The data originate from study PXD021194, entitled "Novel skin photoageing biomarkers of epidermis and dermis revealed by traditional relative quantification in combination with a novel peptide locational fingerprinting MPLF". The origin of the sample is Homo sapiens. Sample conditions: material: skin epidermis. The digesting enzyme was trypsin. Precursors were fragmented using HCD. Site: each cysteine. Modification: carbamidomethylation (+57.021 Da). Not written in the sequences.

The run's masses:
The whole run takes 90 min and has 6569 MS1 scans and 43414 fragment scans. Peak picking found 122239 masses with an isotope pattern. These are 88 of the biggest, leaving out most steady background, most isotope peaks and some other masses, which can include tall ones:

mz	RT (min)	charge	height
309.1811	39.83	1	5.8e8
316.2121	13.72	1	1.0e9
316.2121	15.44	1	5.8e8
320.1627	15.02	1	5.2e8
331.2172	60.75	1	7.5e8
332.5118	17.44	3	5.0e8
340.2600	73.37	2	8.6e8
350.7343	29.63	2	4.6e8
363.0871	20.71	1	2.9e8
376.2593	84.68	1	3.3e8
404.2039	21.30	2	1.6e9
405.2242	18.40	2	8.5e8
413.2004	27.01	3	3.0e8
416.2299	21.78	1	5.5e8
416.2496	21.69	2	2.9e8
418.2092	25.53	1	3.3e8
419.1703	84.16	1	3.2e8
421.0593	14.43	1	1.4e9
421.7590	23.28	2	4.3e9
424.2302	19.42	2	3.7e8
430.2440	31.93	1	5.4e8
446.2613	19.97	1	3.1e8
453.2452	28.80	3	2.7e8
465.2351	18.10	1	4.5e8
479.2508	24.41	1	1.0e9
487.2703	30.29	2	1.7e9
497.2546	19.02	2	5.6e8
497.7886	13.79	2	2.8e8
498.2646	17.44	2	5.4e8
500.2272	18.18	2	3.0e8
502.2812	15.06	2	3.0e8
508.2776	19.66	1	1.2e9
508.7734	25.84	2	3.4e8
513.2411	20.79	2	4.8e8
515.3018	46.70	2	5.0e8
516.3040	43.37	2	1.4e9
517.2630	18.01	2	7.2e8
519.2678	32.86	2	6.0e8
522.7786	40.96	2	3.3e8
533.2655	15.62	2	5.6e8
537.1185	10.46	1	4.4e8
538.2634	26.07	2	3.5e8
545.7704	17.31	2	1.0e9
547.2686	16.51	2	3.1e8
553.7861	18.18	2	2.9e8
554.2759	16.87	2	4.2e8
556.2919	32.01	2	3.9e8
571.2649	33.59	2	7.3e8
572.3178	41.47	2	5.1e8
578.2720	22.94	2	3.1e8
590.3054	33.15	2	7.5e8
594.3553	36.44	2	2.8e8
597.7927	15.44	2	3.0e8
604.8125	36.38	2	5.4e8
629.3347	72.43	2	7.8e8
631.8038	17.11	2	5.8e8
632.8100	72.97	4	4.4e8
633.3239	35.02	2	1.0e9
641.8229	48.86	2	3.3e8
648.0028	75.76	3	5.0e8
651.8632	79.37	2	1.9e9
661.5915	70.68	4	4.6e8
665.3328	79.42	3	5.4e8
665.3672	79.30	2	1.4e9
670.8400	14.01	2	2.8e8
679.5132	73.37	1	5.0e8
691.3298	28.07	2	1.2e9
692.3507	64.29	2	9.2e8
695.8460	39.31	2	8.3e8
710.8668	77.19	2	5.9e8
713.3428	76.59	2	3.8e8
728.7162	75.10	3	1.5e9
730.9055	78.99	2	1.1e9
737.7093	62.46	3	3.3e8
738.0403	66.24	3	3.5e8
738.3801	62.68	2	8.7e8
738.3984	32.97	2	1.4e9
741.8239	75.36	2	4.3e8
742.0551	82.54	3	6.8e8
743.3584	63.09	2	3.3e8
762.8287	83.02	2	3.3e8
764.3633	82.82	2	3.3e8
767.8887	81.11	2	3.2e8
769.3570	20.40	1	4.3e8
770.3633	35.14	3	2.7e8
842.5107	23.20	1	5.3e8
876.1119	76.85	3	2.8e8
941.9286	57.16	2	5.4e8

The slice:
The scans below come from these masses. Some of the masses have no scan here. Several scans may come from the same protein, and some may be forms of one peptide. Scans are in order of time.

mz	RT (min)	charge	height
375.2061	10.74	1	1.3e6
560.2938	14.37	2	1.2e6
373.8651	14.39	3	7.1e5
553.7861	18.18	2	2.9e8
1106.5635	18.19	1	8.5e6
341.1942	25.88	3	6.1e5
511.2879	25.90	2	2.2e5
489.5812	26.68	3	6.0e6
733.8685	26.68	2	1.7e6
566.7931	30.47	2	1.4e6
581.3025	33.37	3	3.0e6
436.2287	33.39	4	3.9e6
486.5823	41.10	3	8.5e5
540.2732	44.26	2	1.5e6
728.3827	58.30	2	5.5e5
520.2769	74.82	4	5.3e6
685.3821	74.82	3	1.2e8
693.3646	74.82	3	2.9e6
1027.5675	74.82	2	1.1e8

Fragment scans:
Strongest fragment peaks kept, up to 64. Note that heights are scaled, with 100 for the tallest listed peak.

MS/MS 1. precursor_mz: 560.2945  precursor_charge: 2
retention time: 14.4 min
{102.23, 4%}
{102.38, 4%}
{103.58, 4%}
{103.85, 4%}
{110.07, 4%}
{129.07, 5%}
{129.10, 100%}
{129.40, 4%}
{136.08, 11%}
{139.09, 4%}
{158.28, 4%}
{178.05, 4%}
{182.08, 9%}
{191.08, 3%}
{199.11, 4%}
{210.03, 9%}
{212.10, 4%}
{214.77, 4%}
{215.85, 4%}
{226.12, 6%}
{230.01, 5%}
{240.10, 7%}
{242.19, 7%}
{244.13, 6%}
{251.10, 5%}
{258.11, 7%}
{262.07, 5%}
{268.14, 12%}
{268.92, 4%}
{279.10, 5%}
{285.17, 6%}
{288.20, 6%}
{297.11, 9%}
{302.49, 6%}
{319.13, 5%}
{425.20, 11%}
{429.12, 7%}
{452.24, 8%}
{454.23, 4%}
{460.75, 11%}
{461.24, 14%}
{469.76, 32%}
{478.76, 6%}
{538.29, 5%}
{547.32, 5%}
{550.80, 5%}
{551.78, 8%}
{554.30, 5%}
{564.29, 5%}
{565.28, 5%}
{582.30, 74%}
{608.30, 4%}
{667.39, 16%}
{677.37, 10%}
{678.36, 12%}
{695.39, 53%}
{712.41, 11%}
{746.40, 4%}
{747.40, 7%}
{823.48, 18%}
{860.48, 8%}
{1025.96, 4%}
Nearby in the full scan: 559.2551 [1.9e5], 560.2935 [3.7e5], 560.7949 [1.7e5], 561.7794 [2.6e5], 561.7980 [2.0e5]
Assignment: QRPAEIKDY (confidence 99%)
Annotation: Imm-Y (136.08), y1 (182.08), internal-IK (242.19), internal-KD (244.13), b2-NH3 (268.14), y2-H2O (279.10), b2 (285.17), y2 (297.11), y3 (425.20), b8-H2O 2+ (460.75), b8-NH3 2+ (461.24), b8 2+ (469.76), y4 (538.29), parent-NH3 2+ (551.78), a5 (554.30), b5-H2O (564.29), b5-NH3 (565.28), b5 (582.30), a6 (667.39), b6-H2O (677.37), b6-NH3 (678.36), b6 (695.39), b7 (823.48)

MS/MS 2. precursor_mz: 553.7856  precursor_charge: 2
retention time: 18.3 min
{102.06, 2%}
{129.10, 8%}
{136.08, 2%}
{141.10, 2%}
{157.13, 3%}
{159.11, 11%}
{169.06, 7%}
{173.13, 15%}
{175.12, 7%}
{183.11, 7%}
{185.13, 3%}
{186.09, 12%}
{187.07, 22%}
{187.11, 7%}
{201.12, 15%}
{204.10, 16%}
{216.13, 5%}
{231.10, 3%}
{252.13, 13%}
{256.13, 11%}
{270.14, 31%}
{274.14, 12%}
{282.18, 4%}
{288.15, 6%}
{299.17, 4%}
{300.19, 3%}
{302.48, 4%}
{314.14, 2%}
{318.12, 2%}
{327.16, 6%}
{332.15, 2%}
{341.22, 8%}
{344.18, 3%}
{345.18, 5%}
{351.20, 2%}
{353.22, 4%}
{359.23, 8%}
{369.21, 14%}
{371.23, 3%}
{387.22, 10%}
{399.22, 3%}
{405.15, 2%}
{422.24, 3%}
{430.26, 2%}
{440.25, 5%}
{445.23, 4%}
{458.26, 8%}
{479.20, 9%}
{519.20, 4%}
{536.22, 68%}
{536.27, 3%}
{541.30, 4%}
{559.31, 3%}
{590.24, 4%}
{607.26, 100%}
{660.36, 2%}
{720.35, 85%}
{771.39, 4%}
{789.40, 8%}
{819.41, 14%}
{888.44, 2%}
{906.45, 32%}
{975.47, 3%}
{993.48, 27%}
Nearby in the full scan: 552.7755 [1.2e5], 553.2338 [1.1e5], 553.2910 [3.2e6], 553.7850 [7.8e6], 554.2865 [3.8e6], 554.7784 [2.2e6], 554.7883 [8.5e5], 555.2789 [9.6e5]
Assignment: ISSVLAGGSCR (confidence 99%)
Annotation: internal-LA-CO (157.13), internal-SV-CO (159.11), a2 (173.13), y1 (175.12), b2-H2O (183.11), internal-LA (185.13), internal-AGG (186.09), internal-SV (187.11), b2 (201.12), internal-SSV-H2O (256.13), b3-H2O (270.14), internal-SSV (274.14), internal-SVL-H2O (282.18), b3 (288.15), internal-LAGG (299.17), internal-SVL (300.19), y2-NH3 (318.12), internal-VLAG (341.22), a4 (359.23), b4-H2O (369.21), internal-SVLA (371.23), b4 (387.22), y3-NH3 (405.15), y4 (479.20), y5-NH3 (519.20), y5 (536.22), y6-NH3 (590.24), y6 (607.26), y7 (720.35), y8 (819.41), y9-H2O (888.44), y9 (906.45), y10-H2O (975.47), y10 (993.48)

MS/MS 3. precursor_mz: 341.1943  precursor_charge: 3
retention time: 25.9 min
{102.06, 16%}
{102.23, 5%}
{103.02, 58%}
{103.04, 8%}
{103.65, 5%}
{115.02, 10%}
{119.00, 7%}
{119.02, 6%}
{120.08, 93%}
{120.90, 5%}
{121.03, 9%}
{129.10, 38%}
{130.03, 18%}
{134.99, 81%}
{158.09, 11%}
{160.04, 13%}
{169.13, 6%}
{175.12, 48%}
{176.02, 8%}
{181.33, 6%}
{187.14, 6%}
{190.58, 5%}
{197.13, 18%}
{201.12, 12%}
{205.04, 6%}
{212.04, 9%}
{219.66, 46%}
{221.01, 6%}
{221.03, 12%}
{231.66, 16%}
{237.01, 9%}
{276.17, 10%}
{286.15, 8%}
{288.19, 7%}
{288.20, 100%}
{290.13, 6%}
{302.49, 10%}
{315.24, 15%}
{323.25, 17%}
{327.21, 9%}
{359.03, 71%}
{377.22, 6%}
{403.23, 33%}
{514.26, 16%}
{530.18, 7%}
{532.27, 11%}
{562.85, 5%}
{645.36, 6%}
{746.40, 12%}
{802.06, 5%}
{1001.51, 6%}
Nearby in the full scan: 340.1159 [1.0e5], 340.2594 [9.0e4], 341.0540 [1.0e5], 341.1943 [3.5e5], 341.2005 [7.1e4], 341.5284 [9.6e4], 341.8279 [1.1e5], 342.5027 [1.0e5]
Assignment: FKTIEDLR (confidence 99%)
Annotation: Imm-E (102.06), Imm-F (120.08), y1-NH3 (158.09), y1 (175.12), b2 (276.17), y2 (288.20), b3 (377.22), y3 (403.23), y4-H2O (514.26), y4 (532.27), y5 (645.36), y6 (746.40)

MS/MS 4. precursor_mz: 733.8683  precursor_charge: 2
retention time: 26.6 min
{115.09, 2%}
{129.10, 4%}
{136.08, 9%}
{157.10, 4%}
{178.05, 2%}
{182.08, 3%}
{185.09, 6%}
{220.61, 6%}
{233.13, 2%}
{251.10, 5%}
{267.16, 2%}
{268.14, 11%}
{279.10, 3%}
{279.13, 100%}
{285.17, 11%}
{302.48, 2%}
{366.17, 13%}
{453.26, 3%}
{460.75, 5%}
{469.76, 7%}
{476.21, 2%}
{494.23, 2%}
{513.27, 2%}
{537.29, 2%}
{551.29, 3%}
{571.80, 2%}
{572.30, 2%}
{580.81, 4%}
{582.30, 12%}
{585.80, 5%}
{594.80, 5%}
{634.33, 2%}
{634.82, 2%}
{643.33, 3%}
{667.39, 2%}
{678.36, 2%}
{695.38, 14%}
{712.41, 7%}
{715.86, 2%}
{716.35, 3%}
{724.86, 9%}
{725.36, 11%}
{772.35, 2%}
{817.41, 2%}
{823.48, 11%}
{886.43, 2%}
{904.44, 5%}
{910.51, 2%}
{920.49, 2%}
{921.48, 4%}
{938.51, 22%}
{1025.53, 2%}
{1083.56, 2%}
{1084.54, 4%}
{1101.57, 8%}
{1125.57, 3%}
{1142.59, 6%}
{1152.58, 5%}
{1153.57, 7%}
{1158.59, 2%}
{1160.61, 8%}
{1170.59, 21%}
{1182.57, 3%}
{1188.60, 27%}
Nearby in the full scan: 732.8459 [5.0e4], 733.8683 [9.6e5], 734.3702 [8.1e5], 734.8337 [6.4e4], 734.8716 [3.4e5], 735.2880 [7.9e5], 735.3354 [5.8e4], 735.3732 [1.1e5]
Against scan 1, the neutral mass is about 347.15 Da heavier. Shared peaks include scan 1's b2, b5, b6, b7, b8 2+ and y1. Moved by the same mass: that scan's y3 to 772.35 (y6 here).
Assignment: QRPAEIKDYSPY (confidence 99%)
Annotation: Imm-Y (136.08), internal-SP-CO (157.10), y1 (182.08), internal-SP (185.09), internal-YS (251.10), b2-H2O (267.16), b2-NH3 (268.14), internal-DY (279.10), y2 (279.13), b2 (285.17), y3 (366.17), b4 (453.26), b8-H2O 2+ (460.75), b8 2+ (469.76), internal-KDYS (494.23), b9 2+ (551.29), b5 (582.30), b10-H2O 2+ (585.80), b10 2+ (594.80), b11-H2O 2+ (634.33), b11-NH3 2+ (634.82), b11 2+ (643.33), a6 (667.39), b6-NH3 (678.36), b6 (695.38), parent-H2O 2+ (724.86), parent-NH3 2+ (725.36), y6 (772.35), b7 (823.48), a8 (910.51), b8-H2O (920.49), b8-NH3 (921.48), b8 (938.51), b9-H2O (1083.56), b9-NH3 (1084.54), b9 (1101.57), a10 (1160.61), b10-H2O (1170.59), y10 (1182.57), b10 (1188.60)

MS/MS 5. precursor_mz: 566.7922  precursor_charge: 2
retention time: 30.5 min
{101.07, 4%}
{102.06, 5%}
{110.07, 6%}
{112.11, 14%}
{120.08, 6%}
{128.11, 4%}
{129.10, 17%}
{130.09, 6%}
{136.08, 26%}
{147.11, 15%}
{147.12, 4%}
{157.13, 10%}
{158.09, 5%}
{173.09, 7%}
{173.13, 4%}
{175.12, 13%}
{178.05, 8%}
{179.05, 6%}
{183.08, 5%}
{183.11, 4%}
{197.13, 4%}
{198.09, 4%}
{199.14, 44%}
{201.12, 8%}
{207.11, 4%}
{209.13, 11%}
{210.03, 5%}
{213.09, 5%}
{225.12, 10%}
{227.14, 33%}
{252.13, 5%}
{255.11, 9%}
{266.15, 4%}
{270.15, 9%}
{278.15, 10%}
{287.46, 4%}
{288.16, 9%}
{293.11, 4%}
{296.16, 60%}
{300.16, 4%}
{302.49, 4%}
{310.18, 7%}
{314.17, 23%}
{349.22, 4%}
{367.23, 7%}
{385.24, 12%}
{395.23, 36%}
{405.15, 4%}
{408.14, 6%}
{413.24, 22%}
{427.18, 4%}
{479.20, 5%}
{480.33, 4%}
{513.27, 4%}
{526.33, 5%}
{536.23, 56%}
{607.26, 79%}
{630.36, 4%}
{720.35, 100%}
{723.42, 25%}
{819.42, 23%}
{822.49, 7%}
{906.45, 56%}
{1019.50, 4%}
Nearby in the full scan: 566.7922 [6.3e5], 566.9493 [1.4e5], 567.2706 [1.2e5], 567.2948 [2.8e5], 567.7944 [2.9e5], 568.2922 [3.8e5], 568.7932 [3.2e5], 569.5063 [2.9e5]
Against scan 2, this peptide measures about 26.01 Da heavier. Recurring here: that scan's y1, y4, y5, y6, y7, y8 and y9. Shifted by that mass: scan 2's b2 to 227.14, b3 to 314.17, b4 to 413.24.
Assignment: [+26.0157]-ISSVLAGGSCR (confidence 85%) / something else (confidence 15%)
Annotation: a1 (112.11), y1-NH3 (158.09), y1 (175.12), a2 (199.14), b2-H2O (209.13), b2 (227.14), b3-H2O (296.16), b3 (314.17), a4 (385.24), b4-H2O (395.23), y3-NH3 (405.15), b4 (413.24), y4 (479.20), b5 (526.33), y5 (536.23), y6 (607.26), y7 (720.35), y8 (819.42), y9 (906.45)

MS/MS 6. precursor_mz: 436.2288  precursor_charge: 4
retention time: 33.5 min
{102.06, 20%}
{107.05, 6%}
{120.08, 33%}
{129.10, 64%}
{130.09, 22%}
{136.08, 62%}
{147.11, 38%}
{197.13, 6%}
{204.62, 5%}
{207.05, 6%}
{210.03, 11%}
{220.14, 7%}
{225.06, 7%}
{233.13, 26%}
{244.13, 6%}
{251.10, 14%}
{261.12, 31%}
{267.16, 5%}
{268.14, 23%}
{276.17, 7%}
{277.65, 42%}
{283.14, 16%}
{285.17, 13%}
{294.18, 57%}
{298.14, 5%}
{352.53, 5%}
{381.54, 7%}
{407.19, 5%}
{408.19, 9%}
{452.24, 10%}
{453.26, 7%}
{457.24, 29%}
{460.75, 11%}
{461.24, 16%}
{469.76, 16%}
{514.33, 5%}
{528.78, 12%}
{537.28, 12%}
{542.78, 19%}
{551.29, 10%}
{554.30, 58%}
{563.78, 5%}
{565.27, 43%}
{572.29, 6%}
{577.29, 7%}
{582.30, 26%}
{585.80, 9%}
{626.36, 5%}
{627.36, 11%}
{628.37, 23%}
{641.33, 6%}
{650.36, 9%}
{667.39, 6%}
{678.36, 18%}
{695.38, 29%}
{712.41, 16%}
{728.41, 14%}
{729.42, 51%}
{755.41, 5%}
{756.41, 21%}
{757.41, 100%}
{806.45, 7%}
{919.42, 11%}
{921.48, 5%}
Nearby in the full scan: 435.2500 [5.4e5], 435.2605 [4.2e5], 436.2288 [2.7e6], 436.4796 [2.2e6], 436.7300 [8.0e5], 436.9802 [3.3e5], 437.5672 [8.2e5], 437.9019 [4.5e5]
Against scan 4, the neutral mass is about 275.16 Da heavier. Recurring here: scan 4's b2, b4, b5, b6, b8 2+ and b9 2+. Shifted by that mass: that scan's y1 to 457.24 (y3 here), y2 to 554.30 (y4 here), y3 to 641.33 (y5 here).
Assignment: QRPAEIKDYSPYFK (confidence 99%)
Annotation: Imm-E (102.06), Imm-F (120.08), y1-H2O (129.10), y1-NH3 (130.09), Imm-Y (136.08), y1 (147.11), internal-PY-CO (233.13), internal-KD (244.13), internal-YS (251.10), internal-PY (261.12), b2-H2O (267.16), b2-NH3 (268.14), y2-H2O (276.17), y4 2+ (277.65), b2 (285.17), y2 (294.18), internal-PAE (298.14), internal-KDY (407.19), internal-PYF (408.19), b4 (453.26), y3 (457.24), b8-H2O 2+ (460.75), b8-NH3 2+ (461.24), b8 2+ (469.76), b9-NH3 2+ (542.78), b9 2+ (551.29), y4 (554.30), b5-NH3 (565.27), y9-NH3 2+ (572.29), b5 (582.30), b10-H2O 2+ (585.80), y5 (641.33), a6 (667.39), b6-NH3 (678.36), b6 (695.38), b7-NH3 (806.45), y7 (919.42), b8-NH3 (921.48)

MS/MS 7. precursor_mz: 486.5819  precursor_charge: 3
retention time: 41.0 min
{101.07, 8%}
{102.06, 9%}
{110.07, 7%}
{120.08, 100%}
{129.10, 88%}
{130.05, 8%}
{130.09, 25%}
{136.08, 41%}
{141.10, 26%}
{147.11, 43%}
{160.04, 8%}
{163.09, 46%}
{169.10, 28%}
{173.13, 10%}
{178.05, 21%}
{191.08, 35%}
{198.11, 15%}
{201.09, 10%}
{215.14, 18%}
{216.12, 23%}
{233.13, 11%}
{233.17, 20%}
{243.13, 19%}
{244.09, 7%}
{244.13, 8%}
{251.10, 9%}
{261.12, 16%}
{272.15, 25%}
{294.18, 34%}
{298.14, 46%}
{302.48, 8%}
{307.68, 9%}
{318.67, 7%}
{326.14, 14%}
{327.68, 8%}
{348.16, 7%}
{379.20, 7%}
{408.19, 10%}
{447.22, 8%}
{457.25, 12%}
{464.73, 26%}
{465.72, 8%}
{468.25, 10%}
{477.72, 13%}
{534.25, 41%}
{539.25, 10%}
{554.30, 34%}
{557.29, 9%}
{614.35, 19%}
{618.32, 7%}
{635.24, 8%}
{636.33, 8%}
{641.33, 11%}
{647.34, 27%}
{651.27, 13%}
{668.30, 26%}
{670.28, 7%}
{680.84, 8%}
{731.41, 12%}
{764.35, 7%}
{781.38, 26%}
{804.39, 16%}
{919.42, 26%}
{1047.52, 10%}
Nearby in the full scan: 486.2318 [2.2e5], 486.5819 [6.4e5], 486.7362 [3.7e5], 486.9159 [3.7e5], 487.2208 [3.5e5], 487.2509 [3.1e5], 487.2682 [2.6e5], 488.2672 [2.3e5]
Compared with scan 6, this peptide measures about 284.16 Da lighter. Recurring here: that scan's y1, y2, y3, y4, y5 and y7. Moved by the same mass, divided by the ion's charge: scan 6's b4 to 169.10 (b2 here), b5 to 298.14 (b3 here), b8 2+ to 327.68 (b6 2+ here).
Assignment: PAEIKDYSPYFK (confidence 99%)
Annotation: Imm-E (102.06), Imm-F (120.08), y1-H2O (129.10), y1-NH3 (130.09), Imm-Y (136.08), a2 (141.10), y1 (147.11), b2 (169.10), y2 (294.18), b3 (298.14), b6-H2O 2+ (318.67), b6 2+ (327.68), internal-YSP (348.16), internal-PYF (408.19), y3 (457.25), y4 (554.30), y5 (641.33), y11 2+ (680.84), y6 (804.39), y7 (919.42), y8 (1047.52)

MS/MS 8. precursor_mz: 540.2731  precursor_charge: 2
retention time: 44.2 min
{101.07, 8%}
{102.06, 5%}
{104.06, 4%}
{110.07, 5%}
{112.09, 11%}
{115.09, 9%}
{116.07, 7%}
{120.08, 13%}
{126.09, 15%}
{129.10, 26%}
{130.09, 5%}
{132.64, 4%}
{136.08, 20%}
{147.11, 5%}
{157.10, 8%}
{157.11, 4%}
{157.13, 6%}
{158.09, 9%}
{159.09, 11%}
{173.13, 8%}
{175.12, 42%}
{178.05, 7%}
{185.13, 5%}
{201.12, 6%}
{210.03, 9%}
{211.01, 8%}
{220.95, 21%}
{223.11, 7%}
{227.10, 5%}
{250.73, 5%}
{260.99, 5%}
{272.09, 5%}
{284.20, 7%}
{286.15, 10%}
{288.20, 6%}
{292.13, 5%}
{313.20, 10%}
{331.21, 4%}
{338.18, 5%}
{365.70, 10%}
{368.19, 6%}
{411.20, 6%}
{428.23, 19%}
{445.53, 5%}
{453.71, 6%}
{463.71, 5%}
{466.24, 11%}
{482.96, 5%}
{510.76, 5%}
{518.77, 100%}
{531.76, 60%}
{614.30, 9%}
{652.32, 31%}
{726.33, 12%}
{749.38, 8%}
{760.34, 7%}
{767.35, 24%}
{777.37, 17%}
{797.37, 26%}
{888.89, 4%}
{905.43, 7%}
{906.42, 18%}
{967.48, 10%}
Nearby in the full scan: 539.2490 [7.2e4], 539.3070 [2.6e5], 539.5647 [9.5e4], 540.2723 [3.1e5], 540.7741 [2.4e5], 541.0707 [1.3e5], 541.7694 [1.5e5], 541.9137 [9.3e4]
Assignment: [+43.0058]-IRDWYQR (confidence 85%) / something else (confidence 15%)
Annotation: Imm-Q (101.07), Imm-R-NH3 (112.09), a1 (129.10), Imm-Y (136.08), b1 (157.10), y1-H2O (157.11), y1-NH3 (158.09), Imm-W (159.09), y1 (175.12), y2-NH3 (286.15), internal-YQ (292.13), b2 (313.20), b3-NH3 (411.20), b3 (428.23), y6-NH3 2+ (453.71), y3 (466.24), parent-NH3 2+ (531.76), b4 (614.30), y4 (652.32), a5 (749.38), b5-NH3 (760.34), y5 (767.35), b5 (777.37), b6 (905.43), y6-NH3 (906.42)

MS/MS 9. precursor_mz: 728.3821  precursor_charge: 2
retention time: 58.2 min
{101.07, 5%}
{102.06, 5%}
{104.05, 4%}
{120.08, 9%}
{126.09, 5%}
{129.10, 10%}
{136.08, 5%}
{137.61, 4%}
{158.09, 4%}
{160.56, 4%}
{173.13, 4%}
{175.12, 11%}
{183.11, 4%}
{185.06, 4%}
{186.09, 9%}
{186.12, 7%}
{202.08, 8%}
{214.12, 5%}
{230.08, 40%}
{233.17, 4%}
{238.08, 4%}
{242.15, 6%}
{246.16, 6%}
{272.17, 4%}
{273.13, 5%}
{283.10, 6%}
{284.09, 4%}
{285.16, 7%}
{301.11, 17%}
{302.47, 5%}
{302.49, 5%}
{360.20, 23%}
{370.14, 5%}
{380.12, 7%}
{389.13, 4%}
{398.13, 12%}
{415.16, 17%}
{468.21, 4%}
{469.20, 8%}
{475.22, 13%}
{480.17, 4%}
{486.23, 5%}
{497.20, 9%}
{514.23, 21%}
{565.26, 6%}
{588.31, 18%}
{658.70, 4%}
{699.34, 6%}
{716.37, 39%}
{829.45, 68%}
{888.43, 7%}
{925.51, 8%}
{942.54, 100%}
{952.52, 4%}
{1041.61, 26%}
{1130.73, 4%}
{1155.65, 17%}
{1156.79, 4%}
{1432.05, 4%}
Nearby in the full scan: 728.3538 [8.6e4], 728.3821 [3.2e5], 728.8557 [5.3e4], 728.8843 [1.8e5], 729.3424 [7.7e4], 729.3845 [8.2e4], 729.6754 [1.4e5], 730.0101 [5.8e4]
Assignment: DNANVLLQIDNAR (confidence 99%)
Annotation: Imm-Q (101.07), y1-NH3 (158.09), y1 (175.12), internal-NA (186.09), internal-NV-CO (186.12), a2 (202.08), internal-NV (214.12), b2 (230.08), internal-LQ (242.15), y2 (246.16), b3-H2O (283.10), b3-NH3 (284.09), internal-ANV (285.16), b3 (301.11), y3 (360.20), b4-NH3 (398.13), b4 (415.16), y4 (475.22), a5 (486.23), b5-NH3 (497.20), b5 (514.23), y5 (588.31), y6-NH3 (699.34), y6 (716.37), y7 (829.45), y8-NH3 (925.51), y8 (942.54), y9 (1041.61), y10 (1155.65)

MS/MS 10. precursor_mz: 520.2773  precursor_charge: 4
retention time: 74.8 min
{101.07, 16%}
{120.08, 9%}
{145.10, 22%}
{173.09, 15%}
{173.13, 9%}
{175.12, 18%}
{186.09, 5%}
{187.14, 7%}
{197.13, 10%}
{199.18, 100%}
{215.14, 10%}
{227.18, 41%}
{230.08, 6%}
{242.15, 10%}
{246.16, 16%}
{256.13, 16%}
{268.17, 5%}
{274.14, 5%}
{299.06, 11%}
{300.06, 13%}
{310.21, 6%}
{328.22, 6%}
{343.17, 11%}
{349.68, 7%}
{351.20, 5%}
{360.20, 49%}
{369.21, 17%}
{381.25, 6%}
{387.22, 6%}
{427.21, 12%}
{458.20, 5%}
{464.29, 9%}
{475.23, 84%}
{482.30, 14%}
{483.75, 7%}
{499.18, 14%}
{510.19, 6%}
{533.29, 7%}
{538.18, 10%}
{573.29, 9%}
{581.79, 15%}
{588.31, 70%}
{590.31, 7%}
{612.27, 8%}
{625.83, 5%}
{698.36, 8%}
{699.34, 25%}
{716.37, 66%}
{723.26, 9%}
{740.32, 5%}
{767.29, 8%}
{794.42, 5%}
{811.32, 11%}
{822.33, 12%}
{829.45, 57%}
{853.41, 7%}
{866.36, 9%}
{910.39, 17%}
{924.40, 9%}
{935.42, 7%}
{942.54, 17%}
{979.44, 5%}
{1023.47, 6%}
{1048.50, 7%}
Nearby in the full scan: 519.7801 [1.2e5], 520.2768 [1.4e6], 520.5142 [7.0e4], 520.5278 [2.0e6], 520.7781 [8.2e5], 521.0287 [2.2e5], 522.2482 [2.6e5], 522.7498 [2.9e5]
Relative to scan 9, this peptide measures about 622.33 Da heavier. The peaks in common include that scan's y1, y2 and y3.
Assignment: ILTATVDNANVLLQIDNAR + an aluminium ion in place of three protons (+23.958 Da) (site open) (confidence 90%)
Annotation: Imm-Q (101.07), y1 (175.12), a2 (199.18), b2 (227.18), y2 (246.16), internal-TAT-H2O (256.13), internal-TAT (274.14), b3-H2O (310.21), b3 (328.22), y3-NH3 (343.17), y3 (360.20), b4-H2O (381.25), internal-LTAT (387.22), y7 2+ (427.21), b5-H2O (482.30), y8 2+ (483.75), y4 (499.18), y9 2+ (533.29), y10-NH3 2+ (581.79), y10 2+ (590.31), y5 (612.27), y11 2+ (625.83), y6 (740.32), y7 (853.41)

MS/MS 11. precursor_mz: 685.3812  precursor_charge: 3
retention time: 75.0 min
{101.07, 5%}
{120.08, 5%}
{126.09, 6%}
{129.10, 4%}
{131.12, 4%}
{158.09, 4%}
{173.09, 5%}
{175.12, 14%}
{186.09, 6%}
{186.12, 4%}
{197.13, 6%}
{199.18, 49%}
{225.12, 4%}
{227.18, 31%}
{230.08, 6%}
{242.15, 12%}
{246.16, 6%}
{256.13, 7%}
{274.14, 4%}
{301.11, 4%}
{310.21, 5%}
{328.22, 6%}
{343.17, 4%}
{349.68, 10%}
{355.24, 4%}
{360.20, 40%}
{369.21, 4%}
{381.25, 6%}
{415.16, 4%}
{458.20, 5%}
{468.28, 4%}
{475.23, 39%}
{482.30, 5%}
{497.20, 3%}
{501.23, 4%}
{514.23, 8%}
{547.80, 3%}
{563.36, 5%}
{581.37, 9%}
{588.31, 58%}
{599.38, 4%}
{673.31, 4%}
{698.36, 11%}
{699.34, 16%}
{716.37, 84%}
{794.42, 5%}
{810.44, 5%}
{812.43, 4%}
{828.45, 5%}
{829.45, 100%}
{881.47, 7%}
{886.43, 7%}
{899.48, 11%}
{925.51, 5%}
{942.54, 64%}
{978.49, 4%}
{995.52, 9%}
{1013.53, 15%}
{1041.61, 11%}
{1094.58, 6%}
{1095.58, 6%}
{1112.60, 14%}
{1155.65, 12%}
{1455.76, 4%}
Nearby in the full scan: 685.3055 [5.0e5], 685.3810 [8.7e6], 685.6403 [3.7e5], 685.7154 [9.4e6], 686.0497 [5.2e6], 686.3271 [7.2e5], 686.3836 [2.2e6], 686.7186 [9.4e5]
Against scan 10, this peptide measures about 23.96 Da lighter. Shared peaks include scan 10's b2, b3, y1, y2 and y3. Shifted by that mass: that scan's y4 to 475.23, y5 to 588.31, y6 to 716.37, y7 to 829.45.
Assignment: ILTATVDNANVLLQIDNAR (confidence 99%)
Annotation: Imm-Q (101.07), y1-NH3 (158.09), internal-TA (173.09), y1 (175.12), internal-NA (186.09), a2 (199.18), b2 (227.18), internal-DN (230.08), internal-LQ (242.15), y2 (246.16), internal-TAT-H2O (256.13), internal-TAT (274.14), internal-DNA (301.11), b3-H2O (310.21), b3 (328.22), y3-NH3 (343.17), y6-H2O 2+ (349.68), internal-LLQ (355.24), y3 (360.20), b4-H2O (381.25), internal-DNAN (415.16), y4-NH3 (458.20), y4 (475.23), b5-H2O (482.30), b6-H2O (581.37), y5 (588.31), b6 (599.38), y6-H2O (698.36), y6-NH3 (699.34), y6 (716.37), b8-H2O (810.44), y7-NH3 (812.43), b8 (828.45), y7 (829.45), b9-H2O (881.47), b9 (899.48), y8-NH3 (925.51), y8 (942.54), b10-H2O (995.52), b10 (1013.53), y9 (1041.61), b11-H2O (1094.58), b11-H2O isotope (1095.58), b11 (1112.60), y10 (1155.65), y13 (1455.76)

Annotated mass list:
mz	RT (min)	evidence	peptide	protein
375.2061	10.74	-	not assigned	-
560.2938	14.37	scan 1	QRPAEIKDY	KRT14 (or a close relative)
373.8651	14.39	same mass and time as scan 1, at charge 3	QRPAEIKDY	KRT14 (or a close relative)
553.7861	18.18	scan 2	ISSVLAGGSCR	KRT14 (or a close relative)
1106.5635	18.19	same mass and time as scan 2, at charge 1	ISSVLAGGSCR	KRT14 (or a close relative)
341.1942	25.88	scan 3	FKTIEDLR	KRT14 (or a close relative)
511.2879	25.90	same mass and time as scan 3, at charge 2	FKTIEDLR	KRT14 (or a close relative)
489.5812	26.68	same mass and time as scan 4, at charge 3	QRPAEIKDYSPY	KRT14 (or a close relative)
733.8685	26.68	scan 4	QRPAEIKDYSPY	KRT14 (or a close relative)
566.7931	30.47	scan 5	[+26.0157]-ISSVLAGGSCR	KRT14 (or a close relative)
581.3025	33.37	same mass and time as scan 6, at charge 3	QRPAEIKDYSPYFK	KRT14 (or a close relative)
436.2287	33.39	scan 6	QRPAEIKDYSPYFK	KRT14 (or a close relative)
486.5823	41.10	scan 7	PAEIKDYSPYFK	KRT14 (or a close relative)
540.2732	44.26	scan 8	[+43.0058]-IRDWYQR	KRT14 (or a close relative)
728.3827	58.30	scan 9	DNANVLLQIDNAR	KRT14 (or a close relative)
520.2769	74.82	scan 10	ILTATVDNANVLLQIDNAR, carrying an aluminium ion in place of three protons (+23.958 Da) at an undetermined site	KRT14 (or a close relative)
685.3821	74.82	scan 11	ILTATVDNANVLLQIDNAR	KRT14 (or a close relative)
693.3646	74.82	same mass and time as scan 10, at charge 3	ILTATVDNANVLLQIDNAR with an aluminium ion in place of three protons (+23.958 Da); the site is not settled	KRT14 (or a close relative)
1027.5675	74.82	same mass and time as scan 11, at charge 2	ILTATVDNANVLLQIDNAR	KRT14 (or a close relative)

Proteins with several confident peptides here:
- Scans 1, 2, 3, 4, 5, 6, 7, 8, 9, 10 and 11: 9 peptides of Keratin, type I cytoskeletal 14 (KRT14, P02533). These scans cover residues 31-41, 147-173 and 176-194 of its 472 residues. 3 of the peptides could also come from a close relative.